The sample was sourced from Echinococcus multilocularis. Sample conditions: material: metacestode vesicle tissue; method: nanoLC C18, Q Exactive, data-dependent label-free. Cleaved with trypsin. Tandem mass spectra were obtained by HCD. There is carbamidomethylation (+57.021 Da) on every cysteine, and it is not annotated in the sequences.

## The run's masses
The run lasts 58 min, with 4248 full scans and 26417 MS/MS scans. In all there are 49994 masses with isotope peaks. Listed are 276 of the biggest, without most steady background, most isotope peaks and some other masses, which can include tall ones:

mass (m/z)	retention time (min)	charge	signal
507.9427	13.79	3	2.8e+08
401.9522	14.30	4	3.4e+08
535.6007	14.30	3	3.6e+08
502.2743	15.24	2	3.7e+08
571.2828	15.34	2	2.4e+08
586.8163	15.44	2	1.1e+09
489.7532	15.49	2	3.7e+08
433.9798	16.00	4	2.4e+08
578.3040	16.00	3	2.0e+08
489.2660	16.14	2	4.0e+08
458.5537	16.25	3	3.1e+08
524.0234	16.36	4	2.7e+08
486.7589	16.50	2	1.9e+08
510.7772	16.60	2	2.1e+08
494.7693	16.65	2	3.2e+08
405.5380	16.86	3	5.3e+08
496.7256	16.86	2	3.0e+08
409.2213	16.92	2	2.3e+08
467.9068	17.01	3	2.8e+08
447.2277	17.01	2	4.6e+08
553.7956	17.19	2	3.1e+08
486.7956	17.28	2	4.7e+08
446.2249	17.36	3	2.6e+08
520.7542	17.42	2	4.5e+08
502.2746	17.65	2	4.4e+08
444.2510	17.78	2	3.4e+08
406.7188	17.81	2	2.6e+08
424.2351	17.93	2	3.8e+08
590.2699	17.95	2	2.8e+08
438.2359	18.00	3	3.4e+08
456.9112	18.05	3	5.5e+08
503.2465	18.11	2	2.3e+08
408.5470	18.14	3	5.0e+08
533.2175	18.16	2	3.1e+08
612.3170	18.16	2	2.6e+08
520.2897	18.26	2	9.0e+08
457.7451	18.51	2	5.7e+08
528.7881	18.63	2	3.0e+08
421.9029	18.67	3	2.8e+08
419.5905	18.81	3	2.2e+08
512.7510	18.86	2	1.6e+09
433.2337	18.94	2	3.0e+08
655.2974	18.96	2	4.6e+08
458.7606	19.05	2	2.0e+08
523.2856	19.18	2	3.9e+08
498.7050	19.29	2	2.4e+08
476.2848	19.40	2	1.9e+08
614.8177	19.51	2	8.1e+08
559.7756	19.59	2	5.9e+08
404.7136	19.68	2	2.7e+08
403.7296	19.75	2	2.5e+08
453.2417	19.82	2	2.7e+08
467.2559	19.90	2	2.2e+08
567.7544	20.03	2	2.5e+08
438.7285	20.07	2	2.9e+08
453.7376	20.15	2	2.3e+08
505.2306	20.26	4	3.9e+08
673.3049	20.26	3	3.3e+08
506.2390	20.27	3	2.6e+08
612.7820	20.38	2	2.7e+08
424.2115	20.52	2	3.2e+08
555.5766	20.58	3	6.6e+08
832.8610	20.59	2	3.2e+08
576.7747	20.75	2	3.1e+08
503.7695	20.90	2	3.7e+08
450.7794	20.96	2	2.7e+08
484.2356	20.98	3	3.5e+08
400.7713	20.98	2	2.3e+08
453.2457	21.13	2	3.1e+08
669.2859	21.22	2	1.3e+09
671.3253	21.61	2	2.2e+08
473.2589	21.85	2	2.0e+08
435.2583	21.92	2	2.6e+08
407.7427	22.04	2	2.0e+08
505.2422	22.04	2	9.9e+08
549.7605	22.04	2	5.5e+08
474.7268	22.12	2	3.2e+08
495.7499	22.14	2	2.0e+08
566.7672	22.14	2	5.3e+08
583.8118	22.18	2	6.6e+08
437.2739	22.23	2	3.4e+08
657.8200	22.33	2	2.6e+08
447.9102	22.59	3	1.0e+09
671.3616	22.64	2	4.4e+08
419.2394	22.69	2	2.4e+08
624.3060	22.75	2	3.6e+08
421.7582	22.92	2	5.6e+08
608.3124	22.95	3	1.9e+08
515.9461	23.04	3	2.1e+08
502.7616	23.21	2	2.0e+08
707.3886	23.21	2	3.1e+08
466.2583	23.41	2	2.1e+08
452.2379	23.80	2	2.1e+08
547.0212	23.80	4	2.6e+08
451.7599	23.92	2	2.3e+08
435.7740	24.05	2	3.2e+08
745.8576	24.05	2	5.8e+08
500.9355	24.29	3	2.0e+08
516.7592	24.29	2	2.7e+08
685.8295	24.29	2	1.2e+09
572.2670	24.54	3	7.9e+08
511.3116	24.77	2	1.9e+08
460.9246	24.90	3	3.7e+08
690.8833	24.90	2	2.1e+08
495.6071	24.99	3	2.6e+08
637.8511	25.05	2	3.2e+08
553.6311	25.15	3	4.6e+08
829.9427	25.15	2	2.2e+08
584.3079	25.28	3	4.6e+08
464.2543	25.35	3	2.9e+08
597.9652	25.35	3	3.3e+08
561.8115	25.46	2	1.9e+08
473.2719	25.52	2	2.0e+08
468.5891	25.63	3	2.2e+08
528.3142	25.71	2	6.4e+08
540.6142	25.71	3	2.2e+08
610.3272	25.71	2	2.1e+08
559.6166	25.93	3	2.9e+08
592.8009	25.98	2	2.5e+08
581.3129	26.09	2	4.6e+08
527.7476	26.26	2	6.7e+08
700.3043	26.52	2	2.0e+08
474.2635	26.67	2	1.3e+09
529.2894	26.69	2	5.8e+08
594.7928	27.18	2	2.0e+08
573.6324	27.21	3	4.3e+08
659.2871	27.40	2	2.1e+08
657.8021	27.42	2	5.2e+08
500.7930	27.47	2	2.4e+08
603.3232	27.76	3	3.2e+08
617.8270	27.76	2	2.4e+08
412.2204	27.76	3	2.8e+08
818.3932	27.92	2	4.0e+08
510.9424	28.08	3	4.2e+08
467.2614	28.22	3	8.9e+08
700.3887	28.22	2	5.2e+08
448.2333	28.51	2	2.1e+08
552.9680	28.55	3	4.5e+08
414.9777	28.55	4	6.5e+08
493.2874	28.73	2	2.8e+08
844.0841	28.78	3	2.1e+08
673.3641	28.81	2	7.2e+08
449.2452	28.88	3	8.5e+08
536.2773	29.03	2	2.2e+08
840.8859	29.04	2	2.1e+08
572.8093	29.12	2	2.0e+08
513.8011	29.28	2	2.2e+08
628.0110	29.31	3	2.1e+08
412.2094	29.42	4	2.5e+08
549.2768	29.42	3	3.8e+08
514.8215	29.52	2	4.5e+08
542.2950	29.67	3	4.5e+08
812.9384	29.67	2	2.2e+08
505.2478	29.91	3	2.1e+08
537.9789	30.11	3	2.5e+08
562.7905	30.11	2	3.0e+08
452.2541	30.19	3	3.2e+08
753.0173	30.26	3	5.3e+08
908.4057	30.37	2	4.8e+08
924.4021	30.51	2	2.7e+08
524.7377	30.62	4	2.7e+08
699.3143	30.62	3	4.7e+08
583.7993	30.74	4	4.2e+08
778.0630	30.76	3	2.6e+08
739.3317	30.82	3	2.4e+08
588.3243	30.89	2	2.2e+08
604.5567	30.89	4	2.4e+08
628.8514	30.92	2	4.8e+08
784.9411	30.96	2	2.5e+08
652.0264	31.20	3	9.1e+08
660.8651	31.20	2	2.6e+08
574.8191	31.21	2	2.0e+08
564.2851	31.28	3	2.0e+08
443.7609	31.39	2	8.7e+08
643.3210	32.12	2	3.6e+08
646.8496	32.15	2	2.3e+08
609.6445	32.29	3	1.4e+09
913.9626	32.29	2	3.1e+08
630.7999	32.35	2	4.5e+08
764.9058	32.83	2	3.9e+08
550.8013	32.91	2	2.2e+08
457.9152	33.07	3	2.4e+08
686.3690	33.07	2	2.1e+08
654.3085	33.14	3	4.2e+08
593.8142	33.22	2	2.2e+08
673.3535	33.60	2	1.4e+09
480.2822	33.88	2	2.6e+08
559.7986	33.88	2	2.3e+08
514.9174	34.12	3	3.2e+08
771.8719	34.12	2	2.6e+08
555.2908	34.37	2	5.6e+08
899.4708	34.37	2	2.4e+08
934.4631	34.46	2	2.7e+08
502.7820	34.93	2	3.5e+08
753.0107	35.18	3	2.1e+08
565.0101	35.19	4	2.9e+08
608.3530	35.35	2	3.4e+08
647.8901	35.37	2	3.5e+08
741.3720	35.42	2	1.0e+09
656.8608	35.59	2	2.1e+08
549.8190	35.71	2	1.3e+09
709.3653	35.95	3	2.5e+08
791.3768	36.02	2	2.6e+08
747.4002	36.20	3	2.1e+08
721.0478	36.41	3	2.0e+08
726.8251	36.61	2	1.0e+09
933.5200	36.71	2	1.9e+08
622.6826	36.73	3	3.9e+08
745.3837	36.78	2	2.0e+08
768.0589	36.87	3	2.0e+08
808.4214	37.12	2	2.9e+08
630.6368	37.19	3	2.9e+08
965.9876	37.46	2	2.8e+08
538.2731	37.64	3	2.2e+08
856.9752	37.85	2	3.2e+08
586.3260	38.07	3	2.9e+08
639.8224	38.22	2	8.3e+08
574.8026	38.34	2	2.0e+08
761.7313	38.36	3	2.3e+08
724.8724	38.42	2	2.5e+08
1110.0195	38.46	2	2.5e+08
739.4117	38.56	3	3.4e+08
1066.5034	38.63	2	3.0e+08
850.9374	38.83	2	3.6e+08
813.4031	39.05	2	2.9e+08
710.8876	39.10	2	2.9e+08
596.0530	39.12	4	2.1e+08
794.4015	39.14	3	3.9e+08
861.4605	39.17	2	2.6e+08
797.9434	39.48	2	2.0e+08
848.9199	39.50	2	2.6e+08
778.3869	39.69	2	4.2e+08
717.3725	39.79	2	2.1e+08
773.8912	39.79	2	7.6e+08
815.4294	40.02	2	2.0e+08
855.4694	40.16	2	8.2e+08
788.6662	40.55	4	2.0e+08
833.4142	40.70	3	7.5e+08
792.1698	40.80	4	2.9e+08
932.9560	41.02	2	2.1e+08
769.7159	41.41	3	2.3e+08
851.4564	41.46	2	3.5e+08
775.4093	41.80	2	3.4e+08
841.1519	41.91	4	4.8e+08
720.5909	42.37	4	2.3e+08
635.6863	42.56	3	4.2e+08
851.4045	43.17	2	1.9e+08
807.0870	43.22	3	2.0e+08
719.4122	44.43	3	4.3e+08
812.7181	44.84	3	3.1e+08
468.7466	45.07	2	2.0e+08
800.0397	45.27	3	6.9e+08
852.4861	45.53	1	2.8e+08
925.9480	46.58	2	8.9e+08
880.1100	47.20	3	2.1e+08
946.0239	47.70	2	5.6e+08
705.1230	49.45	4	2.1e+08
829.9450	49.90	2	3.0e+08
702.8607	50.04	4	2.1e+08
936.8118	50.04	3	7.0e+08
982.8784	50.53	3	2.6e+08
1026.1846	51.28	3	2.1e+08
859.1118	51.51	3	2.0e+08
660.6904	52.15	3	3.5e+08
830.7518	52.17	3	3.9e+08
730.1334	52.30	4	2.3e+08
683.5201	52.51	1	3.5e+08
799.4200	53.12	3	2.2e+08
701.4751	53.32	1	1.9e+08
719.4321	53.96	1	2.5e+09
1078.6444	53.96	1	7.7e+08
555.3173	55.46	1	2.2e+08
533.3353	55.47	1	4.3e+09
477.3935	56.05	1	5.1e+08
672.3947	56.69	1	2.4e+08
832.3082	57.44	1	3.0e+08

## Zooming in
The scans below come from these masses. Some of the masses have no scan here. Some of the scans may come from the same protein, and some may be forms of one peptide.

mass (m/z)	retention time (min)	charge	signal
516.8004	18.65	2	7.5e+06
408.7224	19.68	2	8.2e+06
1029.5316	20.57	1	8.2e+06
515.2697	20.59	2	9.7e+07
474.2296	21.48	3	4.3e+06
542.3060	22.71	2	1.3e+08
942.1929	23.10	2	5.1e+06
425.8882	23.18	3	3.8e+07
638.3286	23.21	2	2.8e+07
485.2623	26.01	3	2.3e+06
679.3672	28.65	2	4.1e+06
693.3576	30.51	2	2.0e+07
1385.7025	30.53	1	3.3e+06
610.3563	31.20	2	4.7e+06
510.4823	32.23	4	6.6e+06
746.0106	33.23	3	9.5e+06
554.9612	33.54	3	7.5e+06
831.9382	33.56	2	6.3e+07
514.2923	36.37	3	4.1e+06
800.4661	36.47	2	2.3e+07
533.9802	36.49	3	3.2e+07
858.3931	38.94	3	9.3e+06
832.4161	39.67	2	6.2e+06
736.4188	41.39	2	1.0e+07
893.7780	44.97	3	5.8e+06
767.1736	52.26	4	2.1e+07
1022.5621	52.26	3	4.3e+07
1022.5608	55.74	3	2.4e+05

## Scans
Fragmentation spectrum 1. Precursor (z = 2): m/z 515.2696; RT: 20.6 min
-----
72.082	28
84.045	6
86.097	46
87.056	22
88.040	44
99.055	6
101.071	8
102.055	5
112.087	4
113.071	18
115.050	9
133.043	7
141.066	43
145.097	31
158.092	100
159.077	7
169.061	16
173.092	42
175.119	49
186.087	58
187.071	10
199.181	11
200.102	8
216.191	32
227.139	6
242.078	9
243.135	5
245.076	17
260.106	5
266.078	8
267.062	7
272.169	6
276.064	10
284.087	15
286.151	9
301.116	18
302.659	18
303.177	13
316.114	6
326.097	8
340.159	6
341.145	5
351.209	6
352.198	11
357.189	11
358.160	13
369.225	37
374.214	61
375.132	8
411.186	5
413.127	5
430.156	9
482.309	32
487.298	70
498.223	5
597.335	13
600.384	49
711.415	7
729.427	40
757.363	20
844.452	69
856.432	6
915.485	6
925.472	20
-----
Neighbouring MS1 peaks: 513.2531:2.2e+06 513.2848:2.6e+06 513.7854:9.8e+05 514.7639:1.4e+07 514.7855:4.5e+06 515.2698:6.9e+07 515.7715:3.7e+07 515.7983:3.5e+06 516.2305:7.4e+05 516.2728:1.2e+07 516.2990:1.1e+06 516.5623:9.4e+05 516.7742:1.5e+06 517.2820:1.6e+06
Fragment assignments:
- 175.119: y1
- 303.177: y2
- 374.214: y3
- 487.298: y4
- 600.384: y5
- 729.427: y6
- 844.452: y7
- 915.485: y8
- 186.087: b2
- 301.116: b3
- 430.156: b4
- 286.151: y2-NH3
- 357.189: y3-NH3
- 711.415: y6-H2O
- 169.061: b2-NH3
- 284.087: b3-NH3
- 413.127: b4-NH3
- 87.056: a1
- 158.092: a2
- 159.077: AD-CO internal
- 187.071: AD internal
- 200.102: AQ internal
- 243.135: EL internal
- 245.076: DE internal
- 316.114: ADE internal
- 358.160: DEL internal
- 84.045: imm E-H2O
- 86.097: imm L/I
- 88.040: imm D
- 101.071: imm Q
- 102.055: imm E
- 112.087: imm R-NH3
ID: NADELIAQR, 0.99
Likely also present: TAVCDIPPR (2+), giving b2 173.092, y2 272.169, y3 369.225, y4 482.309, y5 597.335, y6 757.363, y7 856.432

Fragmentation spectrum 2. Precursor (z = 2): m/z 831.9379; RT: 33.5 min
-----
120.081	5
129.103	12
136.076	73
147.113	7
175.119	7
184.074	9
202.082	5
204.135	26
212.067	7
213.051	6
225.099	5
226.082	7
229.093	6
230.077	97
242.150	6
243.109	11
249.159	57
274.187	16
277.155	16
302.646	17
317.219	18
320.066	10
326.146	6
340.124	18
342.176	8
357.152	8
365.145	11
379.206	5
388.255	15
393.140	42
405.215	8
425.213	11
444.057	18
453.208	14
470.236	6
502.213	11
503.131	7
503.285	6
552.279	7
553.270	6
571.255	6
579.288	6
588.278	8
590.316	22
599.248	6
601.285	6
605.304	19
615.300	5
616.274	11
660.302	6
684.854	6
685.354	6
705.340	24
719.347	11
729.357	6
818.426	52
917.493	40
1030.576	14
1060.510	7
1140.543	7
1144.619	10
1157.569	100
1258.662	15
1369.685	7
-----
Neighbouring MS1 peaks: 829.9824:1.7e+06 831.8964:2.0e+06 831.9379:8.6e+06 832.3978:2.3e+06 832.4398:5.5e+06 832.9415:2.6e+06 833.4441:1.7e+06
Fragment assignments:
- 147.113: y1
- 204.135: y2
- 317.219: y3
- 388.255: y4
- 503.285: y5
- 590.316: y6
- 705.340: y7
- 818.426: y8
- 917.493: y9
- 1030.576: y10
- 1144.619: y11
- 1258.662: y12
- 277.155: b2
- 405.215: b3
- 129.103: y1-H2O
- 1369.685: y13-NH3
- 684.854: y13-H2O++
- 685.354: y13-NH3++
- 616.274: b5-NH3
- 729.357: b6-NH3
- 249.159: a2
- 229.093: NN internal
- 242.150: IQ internal
- 243.109: QN internal
- 342.176: NNL internal
- 357.152: QNN internal
- 470.236: IQNN internal
- 136.076: imm Y
ID: YIQNNLVLDSDALGK, 0.99

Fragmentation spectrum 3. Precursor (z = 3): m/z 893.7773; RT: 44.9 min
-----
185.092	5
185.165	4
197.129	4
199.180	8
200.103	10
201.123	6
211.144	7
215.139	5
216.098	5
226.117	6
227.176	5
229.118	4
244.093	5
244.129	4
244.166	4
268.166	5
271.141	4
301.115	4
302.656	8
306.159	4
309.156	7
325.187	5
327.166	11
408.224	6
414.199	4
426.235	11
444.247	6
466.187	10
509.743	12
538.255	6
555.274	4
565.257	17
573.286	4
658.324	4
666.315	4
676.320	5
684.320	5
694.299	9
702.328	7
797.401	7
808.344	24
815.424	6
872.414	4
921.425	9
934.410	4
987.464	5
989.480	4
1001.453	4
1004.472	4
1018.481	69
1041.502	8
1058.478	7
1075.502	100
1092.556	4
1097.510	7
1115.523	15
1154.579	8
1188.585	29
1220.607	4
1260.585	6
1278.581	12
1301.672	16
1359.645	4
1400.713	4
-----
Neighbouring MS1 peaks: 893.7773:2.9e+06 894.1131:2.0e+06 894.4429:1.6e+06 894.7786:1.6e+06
Fragment assignments: nothing assigned
ID: no peptide assigned
A peptide near this m/z would explain some peaks: AATTVEELGDQYVLIGPLNEVCMR (3+), giving b3 244.129, y2 306.159, b5 444.247, y3 466.187, y4 565.257, b6 573.286, y5 694.299, b7 702.328, y6 808.344, y7 921.425, b10 987.464, y8 1018.481, y9 1075.502, b11 1115.523, y10 1188.585, b12 1278.581, y11 1301.672

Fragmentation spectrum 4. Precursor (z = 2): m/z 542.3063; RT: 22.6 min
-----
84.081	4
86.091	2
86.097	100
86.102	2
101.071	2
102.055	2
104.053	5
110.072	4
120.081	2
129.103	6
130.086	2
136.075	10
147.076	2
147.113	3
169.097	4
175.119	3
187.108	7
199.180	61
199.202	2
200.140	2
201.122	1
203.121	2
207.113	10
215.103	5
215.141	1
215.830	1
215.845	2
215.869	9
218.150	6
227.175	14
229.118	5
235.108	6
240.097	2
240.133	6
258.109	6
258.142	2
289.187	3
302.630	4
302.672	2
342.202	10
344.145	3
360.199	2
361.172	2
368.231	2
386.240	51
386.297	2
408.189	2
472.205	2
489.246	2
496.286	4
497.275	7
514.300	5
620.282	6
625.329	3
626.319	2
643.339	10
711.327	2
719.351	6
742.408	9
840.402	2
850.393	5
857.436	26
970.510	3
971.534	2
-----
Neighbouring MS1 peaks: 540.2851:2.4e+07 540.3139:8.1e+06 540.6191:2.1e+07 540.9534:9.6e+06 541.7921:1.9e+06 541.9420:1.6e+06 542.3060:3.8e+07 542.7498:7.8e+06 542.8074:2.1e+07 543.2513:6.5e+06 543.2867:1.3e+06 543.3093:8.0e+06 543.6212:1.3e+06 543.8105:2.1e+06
Fragment assignments:
- 147.113: y1
- 218.150: y2
- 289.187: y3
- 386.240: y4
- 514.300: y5
- 643.339: y6
- 742.408: y7
- 857.436: y8
- 227.175: b2
- 342.202: b3
- 129.103: y1-H2O
- 130.086: y1-NH3
- 200.140: y2-H2O
- 201.122: y2-NH3
- 368.231: y4-H2O
- 497.275: y5-NH3
- 625.329: y6-H2O
- 626.319: y6-NH3
- 840.402: y8-NH3
- 199.180: a2
- 169.097: PA internal
- 187.108: DV-CO internal
- 215.103: DV internal
- 229.118: LD internal
- 240.097: EQ-H2O internal
- 240.133: PAA internal
- 258.109: EQ internal
- 344.145: DVE internal
- 472.205: DVEQ internal
- 84.081: imm K-NH3
- 86.097: imm L/I
- 101.071: imm Q
- 102.055: imm E
ID: LLDVEQPAAK, 0.99

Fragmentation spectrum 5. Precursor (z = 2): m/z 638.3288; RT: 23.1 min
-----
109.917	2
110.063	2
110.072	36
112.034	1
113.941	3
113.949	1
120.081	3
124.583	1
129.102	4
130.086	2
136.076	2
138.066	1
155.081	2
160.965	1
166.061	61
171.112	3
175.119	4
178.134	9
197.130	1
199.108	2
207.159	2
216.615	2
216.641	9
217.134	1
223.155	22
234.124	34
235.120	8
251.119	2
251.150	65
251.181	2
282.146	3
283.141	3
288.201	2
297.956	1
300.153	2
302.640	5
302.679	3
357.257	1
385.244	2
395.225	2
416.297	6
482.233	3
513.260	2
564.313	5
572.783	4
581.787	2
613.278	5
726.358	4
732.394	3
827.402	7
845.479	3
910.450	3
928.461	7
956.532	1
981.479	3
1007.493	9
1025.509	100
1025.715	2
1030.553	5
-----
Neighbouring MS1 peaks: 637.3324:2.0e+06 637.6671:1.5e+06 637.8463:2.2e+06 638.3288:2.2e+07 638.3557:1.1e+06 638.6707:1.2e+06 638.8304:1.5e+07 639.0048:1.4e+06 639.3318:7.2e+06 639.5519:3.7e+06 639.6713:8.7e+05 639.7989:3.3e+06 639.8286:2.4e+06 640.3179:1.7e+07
Fragment assignments:
- 175.119: y1
- 482.233: y4
- 613.278: y5
- 726.358: y6
- 827.402: y7
- 928.461: y8
- 1025.509: y9
- 513.260: y9++
- 581.787: y10++
- 251.150: b2
- 910.450: y8-H2O
- 1007.493: y9-H2O
- 572.783: y10-H2O++
- 223.155: a2
- 171.112: PT-CO internal
- 199.108: PT internal
- 235.120: HP internal
- 282.146: PTT-H2O internal
- 300.153: PTT internal
- 110.072: imm H
- 136.076: imm Y
ID: IHPTTIMSGYR, 0.99

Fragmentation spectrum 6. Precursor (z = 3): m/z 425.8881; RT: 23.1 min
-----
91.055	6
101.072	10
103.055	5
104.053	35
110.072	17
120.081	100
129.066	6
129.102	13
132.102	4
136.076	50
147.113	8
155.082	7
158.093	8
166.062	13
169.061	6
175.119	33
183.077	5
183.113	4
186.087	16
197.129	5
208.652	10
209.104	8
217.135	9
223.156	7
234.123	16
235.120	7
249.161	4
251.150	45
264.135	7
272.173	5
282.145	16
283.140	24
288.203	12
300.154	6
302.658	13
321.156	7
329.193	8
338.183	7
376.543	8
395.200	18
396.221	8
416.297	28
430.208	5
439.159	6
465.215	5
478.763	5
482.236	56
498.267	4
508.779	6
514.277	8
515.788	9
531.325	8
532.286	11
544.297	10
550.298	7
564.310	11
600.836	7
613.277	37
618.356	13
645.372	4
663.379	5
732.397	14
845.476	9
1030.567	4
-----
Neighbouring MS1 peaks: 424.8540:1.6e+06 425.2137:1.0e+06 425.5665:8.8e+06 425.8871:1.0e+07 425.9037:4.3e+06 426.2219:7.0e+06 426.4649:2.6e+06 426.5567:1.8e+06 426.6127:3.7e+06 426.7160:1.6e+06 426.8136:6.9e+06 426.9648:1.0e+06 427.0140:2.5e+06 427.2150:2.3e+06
Same neutral mass as scan 5, at another charge and at about the same time. Shared peaks include that scan's b2, y1, y4 and y5.
Fragment assignments:
- 175.119: y1
- 338.183: y2
- 395.200: y3
- 482.236: y4
- 613.277: y5
- 251.150: b2
- 550.298: b5
- 663.379: b6
- 158.093: y1-NH3
- 321.156: y2-NH3
- 465.215: y4-NH3
- 532.286: b5-H2O
- 645.372: b6-H2O
- 223.156: a2
- 235.120: HP internal
- 282.145: PTT-H2O internal
- 300.154: PTT internal
- 104.053: imm M
- 110.072: imm H
- 136.076: imm Y
ID: IHPTTIMSGYR, 0.99
Likely also present: FPGQLNSDLRK (3+), giving y1 147.113, y3 416.297, b4 430.208, y4 531.325, y5 618.356, y6 732.397, y9 1030.567

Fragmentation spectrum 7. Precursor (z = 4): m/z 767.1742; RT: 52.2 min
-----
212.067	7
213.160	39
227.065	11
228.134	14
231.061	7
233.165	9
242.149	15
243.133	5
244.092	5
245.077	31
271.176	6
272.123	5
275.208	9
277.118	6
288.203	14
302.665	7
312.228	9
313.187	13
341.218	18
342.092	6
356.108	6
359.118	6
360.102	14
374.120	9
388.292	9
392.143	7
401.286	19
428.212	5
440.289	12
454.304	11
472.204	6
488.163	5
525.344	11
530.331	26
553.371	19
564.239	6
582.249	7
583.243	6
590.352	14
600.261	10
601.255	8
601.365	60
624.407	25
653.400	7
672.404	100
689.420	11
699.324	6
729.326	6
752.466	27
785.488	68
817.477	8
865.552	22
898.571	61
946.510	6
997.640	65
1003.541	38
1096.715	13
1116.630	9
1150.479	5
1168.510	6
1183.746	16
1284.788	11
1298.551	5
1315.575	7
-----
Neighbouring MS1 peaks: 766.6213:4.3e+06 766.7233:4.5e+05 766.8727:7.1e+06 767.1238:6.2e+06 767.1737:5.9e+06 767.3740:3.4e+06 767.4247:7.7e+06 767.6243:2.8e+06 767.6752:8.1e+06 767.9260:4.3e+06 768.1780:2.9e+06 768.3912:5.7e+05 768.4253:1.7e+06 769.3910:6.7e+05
Fragment assignments:
- 288.203: y2
- 401.286: y3
- 530.331: y4
- 601.365: y5
- 672.404: y6
- 785.488: y7
- 898.571: y8
- 997.640: y9
- 1096.715: y10
- 1183.746: y11
- 1284.788: y12
- 213.160: b2
- 312.228: b3
- 440.289: b4
- 553.371: b5
- 624.407: b6
- 752.466: b7
- 865.552: b8
- 271.176: y2-NH3
- 227.065: DE-H2O internal
- 228.134: VQ internal
- 231.061: DD internal
- 242.149: QL internal
- 243.133: EL internal
- 244.092: QD internal
- 245.077: DE internal
- 272.123: VGD internal
- 313.187: QLA internal
- 341.218: LVQ internal
- 342.092: DDE-H2O internal
- 359.118: QDD internal
- 360.102: DDE internal
- 454.304: LVQL internal
- 472.204: LQDD internal
- 488.163: QDDE internal
ID: VLVQLAQLQDDEVGDGTTSVVILAAELLR, 0.99

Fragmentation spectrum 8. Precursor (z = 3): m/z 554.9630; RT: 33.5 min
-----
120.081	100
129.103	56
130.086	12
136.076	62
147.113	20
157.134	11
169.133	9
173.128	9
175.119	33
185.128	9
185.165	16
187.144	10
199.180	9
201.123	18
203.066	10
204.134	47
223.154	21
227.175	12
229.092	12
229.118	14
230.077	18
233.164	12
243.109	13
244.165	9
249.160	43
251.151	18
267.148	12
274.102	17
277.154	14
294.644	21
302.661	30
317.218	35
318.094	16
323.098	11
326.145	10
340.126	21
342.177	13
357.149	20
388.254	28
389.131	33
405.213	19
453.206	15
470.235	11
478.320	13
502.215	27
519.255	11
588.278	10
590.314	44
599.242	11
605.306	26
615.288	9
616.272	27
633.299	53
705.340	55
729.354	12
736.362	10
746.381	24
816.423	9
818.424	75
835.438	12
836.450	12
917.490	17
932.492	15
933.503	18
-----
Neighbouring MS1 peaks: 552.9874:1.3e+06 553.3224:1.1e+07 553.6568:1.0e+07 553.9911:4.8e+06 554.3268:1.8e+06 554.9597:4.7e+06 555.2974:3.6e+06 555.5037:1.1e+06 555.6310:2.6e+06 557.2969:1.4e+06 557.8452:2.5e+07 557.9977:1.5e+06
The same neutral mass as scan 2, at another charge and at about the same time. Shared peaks include that scan's y1, y2, y3, y4, y6, y7, y8 and y9.
Fragment assignments:
- 147.113: y1
- 204.134: y2
- 317.218: y3
- 388.254: y4
- 590.314: y6
- 705.340: y7
- 818.424: y8
- 917.490: y9
- 277.154: b2
- 405.213: b3
- 519.255: b4
- 633.299: b5
- 746.381: b6
- 129.103: y1-H2O
- 130.086: y1-NH3
- 615.288: b5-H2O
- 616.272: b5-NH3
- 729.354: b6-NH3
- 249.160: a2
- 605.306: a5
- 157.134: AL-CO internal
- 185.128: AL internal
- 201.123: LD-CO internal
- 203.066: DS internal
- 229.092: NN internal
- 229.118: LD internal
- 243.109: QN internal
- 274.102: SDA internal
- 318.094: DSD internal
- 342.177: NNL internal
- 357.149: QNN internal
- 389.131: DSDA internal
- 470.235: IQNN internal
- 136.076: imm Y
ID: YIQNNLVLDSDALGK, 0.99

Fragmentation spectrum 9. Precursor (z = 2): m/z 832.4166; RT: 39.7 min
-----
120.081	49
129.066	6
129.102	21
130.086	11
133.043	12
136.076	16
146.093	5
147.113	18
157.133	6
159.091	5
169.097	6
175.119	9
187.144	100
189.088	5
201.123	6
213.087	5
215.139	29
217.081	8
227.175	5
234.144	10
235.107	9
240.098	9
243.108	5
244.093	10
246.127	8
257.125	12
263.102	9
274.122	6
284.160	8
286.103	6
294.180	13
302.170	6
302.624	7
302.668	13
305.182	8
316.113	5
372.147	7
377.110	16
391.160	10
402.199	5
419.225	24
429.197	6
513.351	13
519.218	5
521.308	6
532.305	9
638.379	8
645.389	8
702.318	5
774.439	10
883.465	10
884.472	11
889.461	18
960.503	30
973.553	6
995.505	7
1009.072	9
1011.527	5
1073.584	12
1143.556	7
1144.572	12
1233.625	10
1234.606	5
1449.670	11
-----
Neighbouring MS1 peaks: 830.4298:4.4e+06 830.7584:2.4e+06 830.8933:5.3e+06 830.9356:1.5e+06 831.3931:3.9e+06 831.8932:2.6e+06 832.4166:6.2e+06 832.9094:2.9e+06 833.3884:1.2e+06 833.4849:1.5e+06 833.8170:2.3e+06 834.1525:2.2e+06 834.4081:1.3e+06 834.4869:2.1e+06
Fragment assignments:
- 147.113: y1
- 234.144: y2
- 305.182: y3
- 419.225: y4
- 532.305: y5
- 645.389: y6
- 774.439: y7
- 889.461: y8
- 960.503: y9
- 1073.584: y10
- 1233.625: y11
- 1449.670: y13
- 215.139: b2
- 302.170: b3
- 129.102: y1-H2O
- 130.086: y1-NH3
- 402.199: y4-NH3
- 284.160: b3-H2O
- 187.144: a2
- 189.088: SE-CO internal
- 201.123: IS internal
- 217.081: SE internal
- 227.175: LI internal
- 246.127: CL-CO internal
- 274.122: CL internal
- 316.113: ADE internal
- 377.110: SEC internal
- 429.197: LADE internal
- 133.043: imm C(cam)
ID: TISECLADELINASK, 0.99
Likely also present: FDQQMQSFQNLFK (2+), giving b2 263.102, y2 294.180, b3 391.160, b4 519.218, y4 521.308, y7 883.465, y8 1011.527

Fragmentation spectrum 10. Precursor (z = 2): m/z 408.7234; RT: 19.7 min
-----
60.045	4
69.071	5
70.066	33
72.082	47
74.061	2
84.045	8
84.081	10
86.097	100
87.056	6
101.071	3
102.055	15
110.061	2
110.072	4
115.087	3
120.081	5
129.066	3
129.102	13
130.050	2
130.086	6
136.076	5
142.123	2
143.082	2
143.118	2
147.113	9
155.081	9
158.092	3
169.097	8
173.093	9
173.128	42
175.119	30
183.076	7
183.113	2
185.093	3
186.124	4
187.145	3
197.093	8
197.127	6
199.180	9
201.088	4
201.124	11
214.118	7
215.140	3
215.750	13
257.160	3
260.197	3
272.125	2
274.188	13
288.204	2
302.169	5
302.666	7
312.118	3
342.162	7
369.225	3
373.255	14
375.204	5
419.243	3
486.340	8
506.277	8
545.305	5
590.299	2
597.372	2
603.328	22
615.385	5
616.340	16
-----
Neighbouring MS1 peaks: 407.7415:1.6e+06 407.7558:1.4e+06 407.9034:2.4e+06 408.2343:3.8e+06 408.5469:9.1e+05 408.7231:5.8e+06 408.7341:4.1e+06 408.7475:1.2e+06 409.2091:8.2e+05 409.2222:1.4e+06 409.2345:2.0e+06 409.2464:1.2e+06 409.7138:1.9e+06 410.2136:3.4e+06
Fragment assignments:
- 175.119: y1
- 288.204: y2
- 419.243: y3
- 506.277: y4
- 603.328: y5
- 302.169: y5++
- 214.118: b2
- 158.092: y1-NH3
- 197.093: b2-NH3
- 186.124: a2
- 185.093: PS internal
- 60.045: imm S
- 70.066: imm P
- 72.082: imm V
- 86.097: imm L/I
- 87.056: imm N
ID: VNPSMLR, 0.95

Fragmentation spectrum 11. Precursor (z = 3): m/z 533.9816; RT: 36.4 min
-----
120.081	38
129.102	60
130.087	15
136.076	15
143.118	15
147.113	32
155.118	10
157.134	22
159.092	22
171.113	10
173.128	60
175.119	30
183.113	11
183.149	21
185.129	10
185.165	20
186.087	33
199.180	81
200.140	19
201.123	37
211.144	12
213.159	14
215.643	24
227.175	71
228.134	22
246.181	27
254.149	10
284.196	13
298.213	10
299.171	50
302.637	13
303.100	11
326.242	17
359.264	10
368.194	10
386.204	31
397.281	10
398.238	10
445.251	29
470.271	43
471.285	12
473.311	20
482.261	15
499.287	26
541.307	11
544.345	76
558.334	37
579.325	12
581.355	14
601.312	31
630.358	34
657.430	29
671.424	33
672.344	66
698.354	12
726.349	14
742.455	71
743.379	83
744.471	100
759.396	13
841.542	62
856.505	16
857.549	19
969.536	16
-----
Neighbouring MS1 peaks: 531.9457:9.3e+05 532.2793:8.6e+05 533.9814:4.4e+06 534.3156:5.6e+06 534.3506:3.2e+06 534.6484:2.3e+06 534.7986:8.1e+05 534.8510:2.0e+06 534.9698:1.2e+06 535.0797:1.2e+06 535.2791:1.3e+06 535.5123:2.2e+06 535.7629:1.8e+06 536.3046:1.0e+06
Fragment assignments:
- 147.113: y1
- 246.181: y2
- 359.264: y3
- 473.311: y4
- 544.345: y5
- 657.430: y6
- 744.471: y7
- 857.549: y8
- 470.271: b4
- 601.312: b5
- 672.344: b6
- 743.379: b7
- 129.102: y1-H2O
- 130.087: y1-NH3
- 120.081: b2-H2O++
- 726.349: b7-NH3
- 299.171: IAN internal
- 386.204: SIAN internal
- 398.238: ANIV internal
ID: KQNVMAAISIANIVK, 0.99
Likely also present: ILVALLAAQR (2+), giving y1 175.119, b2 227.175, b3 326.242, b4 397.281, y4 445.251, y5 558.334, y6 671.424, y7 742.455

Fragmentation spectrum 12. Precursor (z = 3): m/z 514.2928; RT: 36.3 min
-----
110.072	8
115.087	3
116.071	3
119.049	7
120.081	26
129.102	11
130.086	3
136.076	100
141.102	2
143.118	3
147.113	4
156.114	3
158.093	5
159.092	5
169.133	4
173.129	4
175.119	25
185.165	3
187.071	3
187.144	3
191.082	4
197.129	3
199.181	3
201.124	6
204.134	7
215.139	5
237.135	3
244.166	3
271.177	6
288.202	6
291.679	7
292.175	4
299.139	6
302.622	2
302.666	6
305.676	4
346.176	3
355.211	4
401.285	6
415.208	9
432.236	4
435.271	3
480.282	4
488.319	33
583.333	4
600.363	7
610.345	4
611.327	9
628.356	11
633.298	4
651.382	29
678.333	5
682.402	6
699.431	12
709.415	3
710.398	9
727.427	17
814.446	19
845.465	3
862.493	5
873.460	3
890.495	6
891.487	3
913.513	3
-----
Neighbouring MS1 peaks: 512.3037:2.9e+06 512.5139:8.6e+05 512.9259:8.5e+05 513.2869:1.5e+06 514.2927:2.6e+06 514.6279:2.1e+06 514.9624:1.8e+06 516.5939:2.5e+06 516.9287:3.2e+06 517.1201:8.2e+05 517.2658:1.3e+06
Fragment assignments:
- 175.119: y1
- 288.202: y2
- 401.285: y3
- 488.319: y4
- 651.382: y5
- 814.446: y6
- 913.513: y7
- 432.236: b3
- 628.356: b5
- 727.427: b6
- 890.495: b7
- 158.093: y1-NH3
- 271.177: y2-NH3
- 415.208: b3-NH3
- 610.345: b5-H2O
- 611.327: b5-NH3
- 305.676: b5-H2O++
- 709.415: b6-H2O
- 710.398: b6-NH3
- 355.211: b6-H2O++
- 873.460: b7-NH3
- 600.363: a5
- 699.431: a6
- 862.493: a7
- 169.133: PV-CO internal
- 173.129: SL-CO internal
- 197.129: PV internal
- 201.124: SL internal
- 120.081: imm F
- 136.076: imm Y
ID: QFRPVVYYSLLR, 0.99

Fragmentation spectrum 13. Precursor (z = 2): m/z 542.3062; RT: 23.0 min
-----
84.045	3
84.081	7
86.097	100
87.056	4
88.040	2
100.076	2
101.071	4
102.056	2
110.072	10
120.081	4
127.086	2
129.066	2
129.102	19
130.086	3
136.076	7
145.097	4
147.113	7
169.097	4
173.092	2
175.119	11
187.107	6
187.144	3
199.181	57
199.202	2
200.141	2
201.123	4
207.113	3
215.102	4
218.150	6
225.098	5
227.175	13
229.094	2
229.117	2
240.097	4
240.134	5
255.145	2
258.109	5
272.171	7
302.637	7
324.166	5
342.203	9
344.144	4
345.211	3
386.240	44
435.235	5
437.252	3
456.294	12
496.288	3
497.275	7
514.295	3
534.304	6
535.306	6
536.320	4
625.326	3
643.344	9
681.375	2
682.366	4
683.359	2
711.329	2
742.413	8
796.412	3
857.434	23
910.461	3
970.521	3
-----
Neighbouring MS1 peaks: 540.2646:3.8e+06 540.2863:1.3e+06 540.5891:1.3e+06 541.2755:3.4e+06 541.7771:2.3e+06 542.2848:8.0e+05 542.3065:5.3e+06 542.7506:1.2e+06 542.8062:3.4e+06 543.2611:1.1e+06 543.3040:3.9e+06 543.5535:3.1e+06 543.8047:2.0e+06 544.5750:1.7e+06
The same precursor as scan 4 and at about the same time. The peaks in common include scan 4's b3, y1, y2, y4, y5, y6, y7 and y8.
Fragment assignments:
- 147.113: y1
- 218.150: y2
- 386.240: y4
- 514.295: y5
- 643.344: y6
- 742.413: y7
- 857.434: y8
- 970.521: y9
- 227.175: b2
- 342.203: b3
- 129.102: y1-H2O
- 130.086: y1-NH3
- 200.141: y2-H2O
- 201.123: y2-NH3
- 497.275: y5-NH3
- 625.326: y6-H2O
- 199.181: a2
- 169.097: PA internal
- 187.107: DV-CO internal
- 215.102: DV internal
- 229.117: LD internal
- 240.097: EQ-H2O internal
- 240.134: PAA internal
- 258.109: EQ internal
- 344.144: DVE internal
- 84.045: imm E-H2O
- 84.081: imm K-NH3
- 86.097: imm L/I
- 88.040: imm D
- 101.071: imm Q
- 102.056: imm E
ID: LLDVEQPAAK, 0.99

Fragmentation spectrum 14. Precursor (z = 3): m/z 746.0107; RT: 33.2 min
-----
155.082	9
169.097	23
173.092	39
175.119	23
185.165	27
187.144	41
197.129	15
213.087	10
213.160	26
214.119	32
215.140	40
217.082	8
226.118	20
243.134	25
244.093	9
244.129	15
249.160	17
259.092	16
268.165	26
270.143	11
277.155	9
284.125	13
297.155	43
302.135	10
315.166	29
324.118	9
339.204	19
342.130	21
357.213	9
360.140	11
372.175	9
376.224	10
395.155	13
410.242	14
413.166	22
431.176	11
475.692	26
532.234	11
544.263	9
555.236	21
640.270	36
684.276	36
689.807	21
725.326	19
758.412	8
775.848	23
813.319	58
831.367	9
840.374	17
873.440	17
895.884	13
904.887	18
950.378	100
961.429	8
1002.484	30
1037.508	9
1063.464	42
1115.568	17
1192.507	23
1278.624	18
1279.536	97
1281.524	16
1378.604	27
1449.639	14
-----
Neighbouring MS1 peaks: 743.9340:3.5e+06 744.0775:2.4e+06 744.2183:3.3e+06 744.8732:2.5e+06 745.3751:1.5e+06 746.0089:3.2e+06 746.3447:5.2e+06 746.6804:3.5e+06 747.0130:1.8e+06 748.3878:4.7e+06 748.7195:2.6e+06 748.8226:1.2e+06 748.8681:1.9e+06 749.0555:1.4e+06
Fragment assignments:
- 175.119: y1
- 555.236: y4
- 684.276: y5
- 813.319: y6
- 950.378: y7
- 475.692: y7++
- 1063.464: y8
- 532.234: y8++
- 1192.507: y9
- 1279.536: y10
- 640.270: y10++
- 1378.604: y11
- 689.807: y11++
- 1449.639: y12
- 725.326: y12++
- 775.848: y13++
- 840.374: y14++
- 904.887: y15++
- 961.429: y16++
- 214.119: b3
- 315.166: b4
- 831.367: y14-H2O++
- 895.884: y15-H2O++
- 297.155: b4-H2O
- 410.242: b5-H2O
- 155.082: AT-H2O internal
- 173.092: AT internal
- 187.144: TL-CO internal
- 197.129: TL-H2O internal
- 215.140: TL internal
- 217.082: SE internal
- 226.118: AAT-H2O internal
- 243.134: LE internal
- 244.129: AAT internal
- 259.092: EE internal
- 284.125: ETA-H2O internal
- 302.135: ETA internal
- 342.130: EET-H2O internal
- 357.213: AATL internal
- 360.140: EET internal
- 372.175: LEE internal
- 431.176: EETA internal
ID: AAATLEETAVSEIHEECGYR, 0.99
Likely also present: VIYLEDNDIAAVR (2+), giving b2 213.160, b3 376.224, y7 758.412, y8 873.440, y9 1002.484, y10 1115.568, y11 1278.624

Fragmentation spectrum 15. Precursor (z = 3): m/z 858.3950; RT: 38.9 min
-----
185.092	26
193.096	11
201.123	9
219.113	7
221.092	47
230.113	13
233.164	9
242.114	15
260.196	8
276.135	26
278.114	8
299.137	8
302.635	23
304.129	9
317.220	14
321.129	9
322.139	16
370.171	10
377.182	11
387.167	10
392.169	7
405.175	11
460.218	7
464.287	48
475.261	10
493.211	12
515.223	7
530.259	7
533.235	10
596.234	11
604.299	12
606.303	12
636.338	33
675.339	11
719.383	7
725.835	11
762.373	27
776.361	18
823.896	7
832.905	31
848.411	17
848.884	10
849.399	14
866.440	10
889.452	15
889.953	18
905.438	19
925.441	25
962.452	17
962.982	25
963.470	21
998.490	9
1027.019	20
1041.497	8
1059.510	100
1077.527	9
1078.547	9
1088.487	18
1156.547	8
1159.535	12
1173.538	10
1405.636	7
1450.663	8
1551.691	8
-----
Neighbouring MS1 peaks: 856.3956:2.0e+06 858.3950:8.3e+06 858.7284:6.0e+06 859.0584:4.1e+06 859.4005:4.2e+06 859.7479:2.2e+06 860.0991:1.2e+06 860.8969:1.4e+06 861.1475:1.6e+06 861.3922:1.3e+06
Fragment assignments: nothing assigned
ID: none found

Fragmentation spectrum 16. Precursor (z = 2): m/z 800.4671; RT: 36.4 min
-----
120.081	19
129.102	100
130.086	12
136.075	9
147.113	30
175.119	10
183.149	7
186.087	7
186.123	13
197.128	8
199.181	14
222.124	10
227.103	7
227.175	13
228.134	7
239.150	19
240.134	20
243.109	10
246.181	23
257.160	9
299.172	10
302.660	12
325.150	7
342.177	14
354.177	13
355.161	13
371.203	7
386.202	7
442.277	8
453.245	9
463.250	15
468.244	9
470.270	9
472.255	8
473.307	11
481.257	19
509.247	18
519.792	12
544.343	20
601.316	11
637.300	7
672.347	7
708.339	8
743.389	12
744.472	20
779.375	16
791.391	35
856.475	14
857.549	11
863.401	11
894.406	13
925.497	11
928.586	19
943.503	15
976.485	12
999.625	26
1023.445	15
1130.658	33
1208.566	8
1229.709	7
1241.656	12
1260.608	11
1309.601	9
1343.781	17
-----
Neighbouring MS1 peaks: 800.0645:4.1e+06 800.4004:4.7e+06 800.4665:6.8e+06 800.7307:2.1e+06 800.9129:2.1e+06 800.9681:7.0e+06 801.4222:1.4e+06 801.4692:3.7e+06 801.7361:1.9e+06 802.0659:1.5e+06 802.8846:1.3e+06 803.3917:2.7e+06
Same neutral mass as scan 11, at another charge and at about the same time. The peaks in common include that scan's b6, b7, y1, y2, y4, y5, y7 and y8.
Fragment assignments:
- 147.113: y1
- 246.181: y2
- 473.307: y4
- 544.343: y5
- 744.472: y7
- 857.549: y8
- 928.586: y9
- 999.625: y10
- 1130.658: y11
- 1229.709: y12
- 1343.781: y13
- 257.160: b2
- 371.203: b3
- 470.270: b4
- 601.316: b5
- 672.347: b6
- 743.389: b7
- 856.475: b8
- 943.503: b9
- 472.255: b9++
- 1241.656: b12
- 129.102: y1-H2O
- 130.086: y1-NH3
- 239.150: b2-H2O
- 240.134: b2-NH3
- 354.177: b3-NH3
- 453.245: b4-NH3
- 925.497: b9-H2O
- 463.250: b9-H2O++
- 519.792: b10-H2O++
- 442.277: a4
- 186.087: AN internal
- 228.134: NI internal
- 243.109: QN internal
- 299.172: IAN internal
- 342.177: QNV internal
- 386.202: SIAN internal
ID: KQNVMAAISIANIVK, 0.99

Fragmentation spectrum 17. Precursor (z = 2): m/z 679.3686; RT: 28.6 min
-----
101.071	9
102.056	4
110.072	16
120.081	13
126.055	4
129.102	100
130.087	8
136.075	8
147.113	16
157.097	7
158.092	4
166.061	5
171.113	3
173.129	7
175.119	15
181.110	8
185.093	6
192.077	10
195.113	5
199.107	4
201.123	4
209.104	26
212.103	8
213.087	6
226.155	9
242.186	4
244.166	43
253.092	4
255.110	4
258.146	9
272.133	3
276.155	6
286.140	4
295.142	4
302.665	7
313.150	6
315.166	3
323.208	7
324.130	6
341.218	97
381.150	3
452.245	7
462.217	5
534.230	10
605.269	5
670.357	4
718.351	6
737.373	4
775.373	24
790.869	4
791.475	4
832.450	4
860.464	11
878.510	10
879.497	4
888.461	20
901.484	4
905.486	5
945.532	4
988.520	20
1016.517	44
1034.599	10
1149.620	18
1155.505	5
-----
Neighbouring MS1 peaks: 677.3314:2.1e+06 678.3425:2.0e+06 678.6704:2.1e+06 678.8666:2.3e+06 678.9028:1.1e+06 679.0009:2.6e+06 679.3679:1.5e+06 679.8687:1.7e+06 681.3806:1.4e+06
Fragment assignments:
- 147.113: y1
- 244.166: y2
- 341.218: y3
- 272.133: b2
- 534.230: b4
- 605.269: b5
- 718.351: b6
- 775.373: b7
- 888.461: b8
- 1016.517: b9
- 129.102: y1-H2O
- 130.087: y1-NH3
- 226.155: y2-H2O
- 323.208: y3-H2O
- 255.110: b2-NH3
- 860.464: a8
- 988.520: a9
- 670.357: parent-NH3++
- 171.113: IG internal
- 195.113: PP internal
- 101.071: imm Q
- 120.081: imm F
ID: DRFDAIGIQPPK at M+1, 0.90
Likely also present: AHDGVSILIYNR (2+), giving y1 175.119, b2 209.104, b3 324.130, b4 381.150, y6 791.475, y7 878.510, y9 1034.599, y10 1149.620

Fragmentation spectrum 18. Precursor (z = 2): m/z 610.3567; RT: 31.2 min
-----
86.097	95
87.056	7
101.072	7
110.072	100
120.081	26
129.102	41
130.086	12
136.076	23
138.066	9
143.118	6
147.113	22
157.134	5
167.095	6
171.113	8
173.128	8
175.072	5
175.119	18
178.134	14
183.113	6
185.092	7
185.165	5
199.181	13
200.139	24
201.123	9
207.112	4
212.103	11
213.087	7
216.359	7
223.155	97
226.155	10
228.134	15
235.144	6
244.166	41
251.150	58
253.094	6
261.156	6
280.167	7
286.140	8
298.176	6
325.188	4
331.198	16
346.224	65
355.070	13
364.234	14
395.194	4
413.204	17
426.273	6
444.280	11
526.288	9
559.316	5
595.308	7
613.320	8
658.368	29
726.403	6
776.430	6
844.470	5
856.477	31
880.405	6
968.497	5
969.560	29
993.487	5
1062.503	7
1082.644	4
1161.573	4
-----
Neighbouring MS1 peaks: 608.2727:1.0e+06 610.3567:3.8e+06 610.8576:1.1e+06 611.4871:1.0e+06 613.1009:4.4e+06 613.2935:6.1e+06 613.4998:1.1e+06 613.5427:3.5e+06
Fragment assignments:
- 147.113: y1
- 244.166: y2
- 331.198: y3
- 444.280: y4
- 856.477: y8
- 969.560: y9
- 1082.644: y10
- 251.150: b2
- 364.234: b3
- 776.430: b7
- 129.102: y1-H2O
- 130.086: y1-NH3
- 226.155: y2-H2O
- 426.273: y4-H2O
- 346.224: b3-H2O
- 223.155: a2
- 173.128: SL-CO internal
- 183.113: SL-H2O internal
- 185.092: PS internal
- 201.123: SL internal
- 280.167: LPS-H2O internal
- 298.176: LPS internal
- 413.204: PSLD internal
- 526.288: PSLDL internal
- 613.320: PSLDLS internal
- 86.097: imm L/I
- 110.072: imm H
ID: HILPSLDLSPK, 0.99

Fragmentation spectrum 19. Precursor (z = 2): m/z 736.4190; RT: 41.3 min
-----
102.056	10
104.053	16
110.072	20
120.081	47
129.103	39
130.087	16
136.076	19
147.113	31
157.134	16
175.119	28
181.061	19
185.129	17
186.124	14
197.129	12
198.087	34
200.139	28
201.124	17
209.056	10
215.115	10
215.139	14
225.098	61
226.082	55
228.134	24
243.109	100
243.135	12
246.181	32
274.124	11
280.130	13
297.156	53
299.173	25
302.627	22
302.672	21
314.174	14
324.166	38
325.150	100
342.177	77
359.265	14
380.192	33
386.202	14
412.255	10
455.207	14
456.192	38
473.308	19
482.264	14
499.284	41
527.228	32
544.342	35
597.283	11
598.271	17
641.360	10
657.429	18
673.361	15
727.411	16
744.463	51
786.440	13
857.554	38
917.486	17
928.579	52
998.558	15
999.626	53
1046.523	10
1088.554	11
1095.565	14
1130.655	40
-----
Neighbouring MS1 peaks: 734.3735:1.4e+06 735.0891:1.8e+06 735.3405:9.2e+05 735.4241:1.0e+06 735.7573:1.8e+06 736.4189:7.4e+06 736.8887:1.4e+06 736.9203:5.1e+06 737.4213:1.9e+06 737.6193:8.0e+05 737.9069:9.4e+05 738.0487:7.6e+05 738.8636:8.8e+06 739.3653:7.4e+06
Relative to scan 16, this peptide measures about 128.10 Da lighter. Recurring here: scan 16's y2, y4, y5, y7, y8, y9, y10 and y11. Moved by the same mass: scan 16's b3 to 243.109 (b2 here), b4 to 342.177 (b3 here).
Fragment assignments:
- 147.113: y1
- 246.181: y2
- 359.265: y3
- 473.308: y4
- 544.342: y5
- 657.429: y6
- 744.463: y7
- 857.554: y8
- 928.579: y9
- 999.626: y10
- 1130.655: y11
- 243.109: b2
- 342.177: b3
- 129.103: y1-H2O
- 130.087: y1-NH3
- 225.098: b2-H2O
- 226.082: b2-NH3
- 324.166: b3-H2O
- 325.150: b3-NH3
- 455.207: b4-H2O
- 456.192: b4-NH3
- 527.228: b5-NH3
- 597.283: b6-H2O
- 598.271: b6-NH3
- 1095.565: b11-H2O
- 215.115: a2
- 727.411: parent-H2O++
- 157.134: AI-CO internal
- 185.129: AI internal
- 200.139: NI-CO internal
- 201.124: IS internal
- 228.134: NI internal
- 274.124: MAA internal
- 299.173: IAN internal
- 386.202: SIAN internal
- 412.255: IANI internal
- 104.053: imm M
ID: QNVMAAISIANIVK, 0.99

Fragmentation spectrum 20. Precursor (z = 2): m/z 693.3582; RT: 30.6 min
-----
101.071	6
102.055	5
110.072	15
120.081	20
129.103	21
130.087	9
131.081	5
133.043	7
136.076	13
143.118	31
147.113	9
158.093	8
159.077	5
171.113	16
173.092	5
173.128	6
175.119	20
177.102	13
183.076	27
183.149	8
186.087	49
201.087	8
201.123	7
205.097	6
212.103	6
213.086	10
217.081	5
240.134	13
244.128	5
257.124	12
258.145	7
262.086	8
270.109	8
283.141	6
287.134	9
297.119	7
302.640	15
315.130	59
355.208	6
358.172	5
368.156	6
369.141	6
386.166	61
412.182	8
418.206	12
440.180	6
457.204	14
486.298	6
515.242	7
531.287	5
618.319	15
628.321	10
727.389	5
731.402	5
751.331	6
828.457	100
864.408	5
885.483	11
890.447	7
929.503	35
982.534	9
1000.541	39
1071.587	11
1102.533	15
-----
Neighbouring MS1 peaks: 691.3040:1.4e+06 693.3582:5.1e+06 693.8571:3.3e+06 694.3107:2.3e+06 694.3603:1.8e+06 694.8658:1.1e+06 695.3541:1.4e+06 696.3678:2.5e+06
Fragment assignments:
- 175.119: y1
- 418.206: y4
- 531.287: y5
- 618.319: y6
- 731.402: y7
- 828.457: y8
- 929.503: y9
- 1000.541: y10
- 1071.587: y11
- 201.087: b2
- 315.130: b3
- 386.166: b4
- 457.204: b5
- 158.093: y1-NH3
- 982.534: y10-H2O
- 183.076: b2-H2O
- 297.119: b3-H2O
- 368.156: b4-H2O
- 369.141: b4-NH3
- 440.180: b5-NH3
- 102.055: a1
- 173.092: a2
- 287.134: a3
- 358.172: a4
- 143.118: LG-CO internal
- 171.113: LG internal
- 173.128: LS-CO internal
- 186.087: AN internal
- 201.123: LS internal
- 240.134: SLG-H2O internal
- 244.128: AAT internal
- 257.124: ANA internal
- 258.145: SLG internal
ID: [Acetyl]-SANAATPLSLGGER, 0.99

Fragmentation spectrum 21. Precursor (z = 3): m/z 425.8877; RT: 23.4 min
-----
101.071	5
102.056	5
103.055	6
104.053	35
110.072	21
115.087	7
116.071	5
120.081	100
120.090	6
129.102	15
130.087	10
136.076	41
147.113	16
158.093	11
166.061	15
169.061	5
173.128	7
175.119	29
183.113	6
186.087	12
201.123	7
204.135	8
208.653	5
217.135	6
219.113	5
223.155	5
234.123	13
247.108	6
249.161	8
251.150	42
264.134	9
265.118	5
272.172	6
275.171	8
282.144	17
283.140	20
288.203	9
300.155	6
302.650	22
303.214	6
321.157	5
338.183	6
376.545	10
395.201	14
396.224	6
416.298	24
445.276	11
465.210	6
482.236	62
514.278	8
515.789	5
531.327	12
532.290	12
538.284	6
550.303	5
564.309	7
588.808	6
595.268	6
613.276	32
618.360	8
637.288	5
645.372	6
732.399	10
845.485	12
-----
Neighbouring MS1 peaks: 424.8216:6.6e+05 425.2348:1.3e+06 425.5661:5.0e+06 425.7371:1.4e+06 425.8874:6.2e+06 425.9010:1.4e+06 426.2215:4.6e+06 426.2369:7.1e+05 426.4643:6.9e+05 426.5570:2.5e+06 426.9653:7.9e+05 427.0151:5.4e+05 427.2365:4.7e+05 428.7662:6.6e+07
The same precursor as scan 6 and at about the same time. The peaks in common include scan 6's b2, b5, y1, y2, y3, y4 and y5.
Fragment assignments:
- 175.119: y1
- 338.183: y2
- 395.201: y3
- 482.236: y4
- 613.276: y5
- 251.150: b2
- 550.303: b5
- 158.093: y1-NH3
- 321.157: y2-NH3
- 465.210: y4-NH3
- 595.268: y5-H2O
- 532.290: b5-H2O
- 645.372: b6-H2O
- 223.155: a2
- 282.144: PTT-H2O internal
- 300.155: PTT internal
- 104.053: imm M
- 110.072: imm H
- 136.076: imm Y
ID: IHPTTIMSGYR, 0.99
Likely also present: FPGQLNSDLRK (3+), giving y1 147.113, y2 303.214, y3 416.298, y4 531.327, y5 618.360, y6 732.399, y7 845.485

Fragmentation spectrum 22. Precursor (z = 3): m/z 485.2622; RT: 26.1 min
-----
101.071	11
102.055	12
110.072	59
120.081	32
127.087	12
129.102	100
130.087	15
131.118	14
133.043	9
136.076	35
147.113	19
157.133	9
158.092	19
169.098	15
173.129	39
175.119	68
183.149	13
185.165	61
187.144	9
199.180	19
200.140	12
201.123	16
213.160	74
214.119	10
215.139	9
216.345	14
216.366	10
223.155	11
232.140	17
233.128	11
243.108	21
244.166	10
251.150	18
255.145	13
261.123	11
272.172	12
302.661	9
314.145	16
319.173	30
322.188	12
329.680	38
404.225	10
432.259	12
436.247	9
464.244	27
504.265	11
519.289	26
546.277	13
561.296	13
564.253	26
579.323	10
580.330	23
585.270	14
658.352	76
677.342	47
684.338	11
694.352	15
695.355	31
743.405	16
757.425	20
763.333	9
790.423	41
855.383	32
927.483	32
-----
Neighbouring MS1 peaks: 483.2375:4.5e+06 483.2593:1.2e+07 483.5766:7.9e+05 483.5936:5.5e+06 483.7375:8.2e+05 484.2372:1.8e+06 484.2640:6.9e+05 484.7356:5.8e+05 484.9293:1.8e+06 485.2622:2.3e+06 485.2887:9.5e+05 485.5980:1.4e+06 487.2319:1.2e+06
Fragment assignments:
- 175.119: y1
- 404.225: y4
- 564.253: y5
- 677.342: y6
- 790.423: y7
- 927.483: y8
- 464.244: y8++
- 214.119: b2
- 158.092: y1-NH3
- 314.145: NQA internal
- 322.188: AIH internal
- 101.071: imm Q
- 110.072: imm H
- 133.043: imm C(cam)
ID: VNQAIHLLCTGAR at M+1, 0.98

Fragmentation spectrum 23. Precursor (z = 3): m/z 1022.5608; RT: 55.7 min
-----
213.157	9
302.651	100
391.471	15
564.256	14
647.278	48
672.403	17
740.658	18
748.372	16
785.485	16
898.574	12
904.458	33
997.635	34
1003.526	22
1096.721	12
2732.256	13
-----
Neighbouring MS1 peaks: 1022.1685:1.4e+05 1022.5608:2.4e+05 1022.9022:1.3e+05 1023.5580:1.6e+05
The same neutral mass as scan 7, at another charge, but 4 min later. The peaks in common include scan 7's b2, y6, y7, y8, y9 and y10.
Fragment assignments:
- 672.403: y6
- 785.485: y7
- 898.574: y8
- 997.635: y9
- 1096.721: y10
- 213.157: b2
ID: VLVQLAQLQDDEVGDGTTSVVILAAELLR, 0.60

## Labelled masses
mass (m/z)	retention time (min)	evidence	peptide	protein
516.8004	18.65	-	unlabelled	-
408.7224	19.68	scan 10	VNPSMLR	Uridine diphosphate glucose pyrophosphatase NUDT14 (A0A068Y1H8)
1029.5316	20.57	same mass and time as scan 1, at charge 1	NADELIAQR	T-complex protein 1 subunit alpha (A0A068YEM2)
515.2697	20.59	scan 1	NADELIAQR	T-complex protein 1 subunit alpha (A0A068YEM2)
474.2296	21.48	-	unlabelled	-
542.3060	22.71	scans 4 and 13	LLDVEQPAAK	T-complex protein 1 subunit alpha (A0A068YEM2)
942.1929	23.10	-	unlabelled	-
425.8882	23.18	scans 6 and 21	IHPTTIMSGYR	T-complex protein 1 subunit alpha (A0A068YEM2)
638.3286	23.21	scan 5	IHPTTIMSGYR	T-complex protein 1 subunit alpha (A0A068YEM2)
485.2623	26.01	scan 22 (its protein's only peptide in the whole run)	VNQAIHLLCTGAR at M+1	Ribosomal protein (A0A087W1T4) (rests on one peptide)
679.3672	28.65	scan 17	DRFDAIGIQPPK at M+1	26s protease regulatory subunit 6a (A0A068XYP6)
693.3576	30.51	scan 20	[Acetyl]-SANAATPLSLGGER	T-complex protein 1 subunit alpha (A0A068YEM2)
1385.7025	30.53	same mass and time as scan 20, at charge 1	[Acetyl]-SANAATPLSLGGER	T-complex protein 1 subunit alpha (A0A068YEM2)
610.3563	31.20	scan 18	HILPSLDLSPK	Uridine diphosphate glucose pyrophosphatase NUDT14 (A0A068Y1H8)
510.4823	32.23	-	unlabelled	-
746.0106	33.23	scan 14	AAATLEETAVSEIHEECGYR	Uridine diphosphate glucose pyrophosphatase NUDT14 (A0A068Y1H8)
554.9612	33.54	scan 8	YIQNNLVLDSDALGK	T-complex protein 1 subunit alpha (A0A068YEM2)
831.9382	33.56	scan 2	YIQNNLVLDSDALGK	T-complex protein 1 subunit alpha (A0A068YEM2)
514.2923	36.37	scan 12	QFRPVVYYSLLR	Uridine diphosphate glucose pyrophosphatase NUDT14 (A0A068Y1H8)
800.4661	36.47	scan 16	KQNVMAAISIANIVK	T-complex protein 1 subunit alpha (A0A068YEM2)
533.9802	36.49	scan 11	KQNVMAAISIANIVK	T-complex protein 1 subunit alpha (A0A068YEM2)
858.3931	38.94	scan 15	unlabelled	-
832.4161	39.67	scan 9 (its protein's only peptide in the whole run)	TISECLADELINASK	Ribosomal protein (A0A087W1T4) (rests on one peptide)
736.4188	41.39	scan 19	QNVMAAISIANIVK	T-complex protein 1 subunit alpha (A0A068YEM2)
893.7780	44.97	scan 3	unlabelled	-
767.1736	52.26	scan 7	VLVQLAQLQDDEVGDGTTSVVILAAELLR	T-complex protein 1 subunit alpha (A0A068YEM2)
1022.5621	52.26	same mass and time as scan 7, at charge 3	VLVQLAQLQDDEVGDGTTSVVILAAELLR	T-complex protein 1 subunit alpha (A0A068YEM2)
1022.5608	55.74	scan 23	VLVQLAQLQDDEVGDGTTSVVILAAELLR (uncertain)	T-complex protein 1 subunit alpha (A0A068YEM2), if the peptide is right

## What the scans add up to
- Scans 1, 2, 4, 5, 6, 7, 8, 11, 13, 16, 19, 20 and 21: 8 peptides of T-complex protein 1 subunit alpha (EmuJ_000826700, A0A068YEM2). These scans cover residues 2-15, 23-37, 68-126 and 135-149 of its 548 residues. Scan 23 may belong here too.
- Scans 9 and 22: 2 peptides of Ribosomal protein (EmuJ_000228600, A0A087W1T4). These scans cover residues 137-149 and 158-172 of its 194 residues.
- Scans 10, 12, 14 and 18: 4 peptides of Uridine diphosphate glucose pyrophosphatase NUDT14 (EmuJ_000412700, A0A068Y1H8). These scans cover residues 242-253, 298-324 and 404-414 of its 415 residues.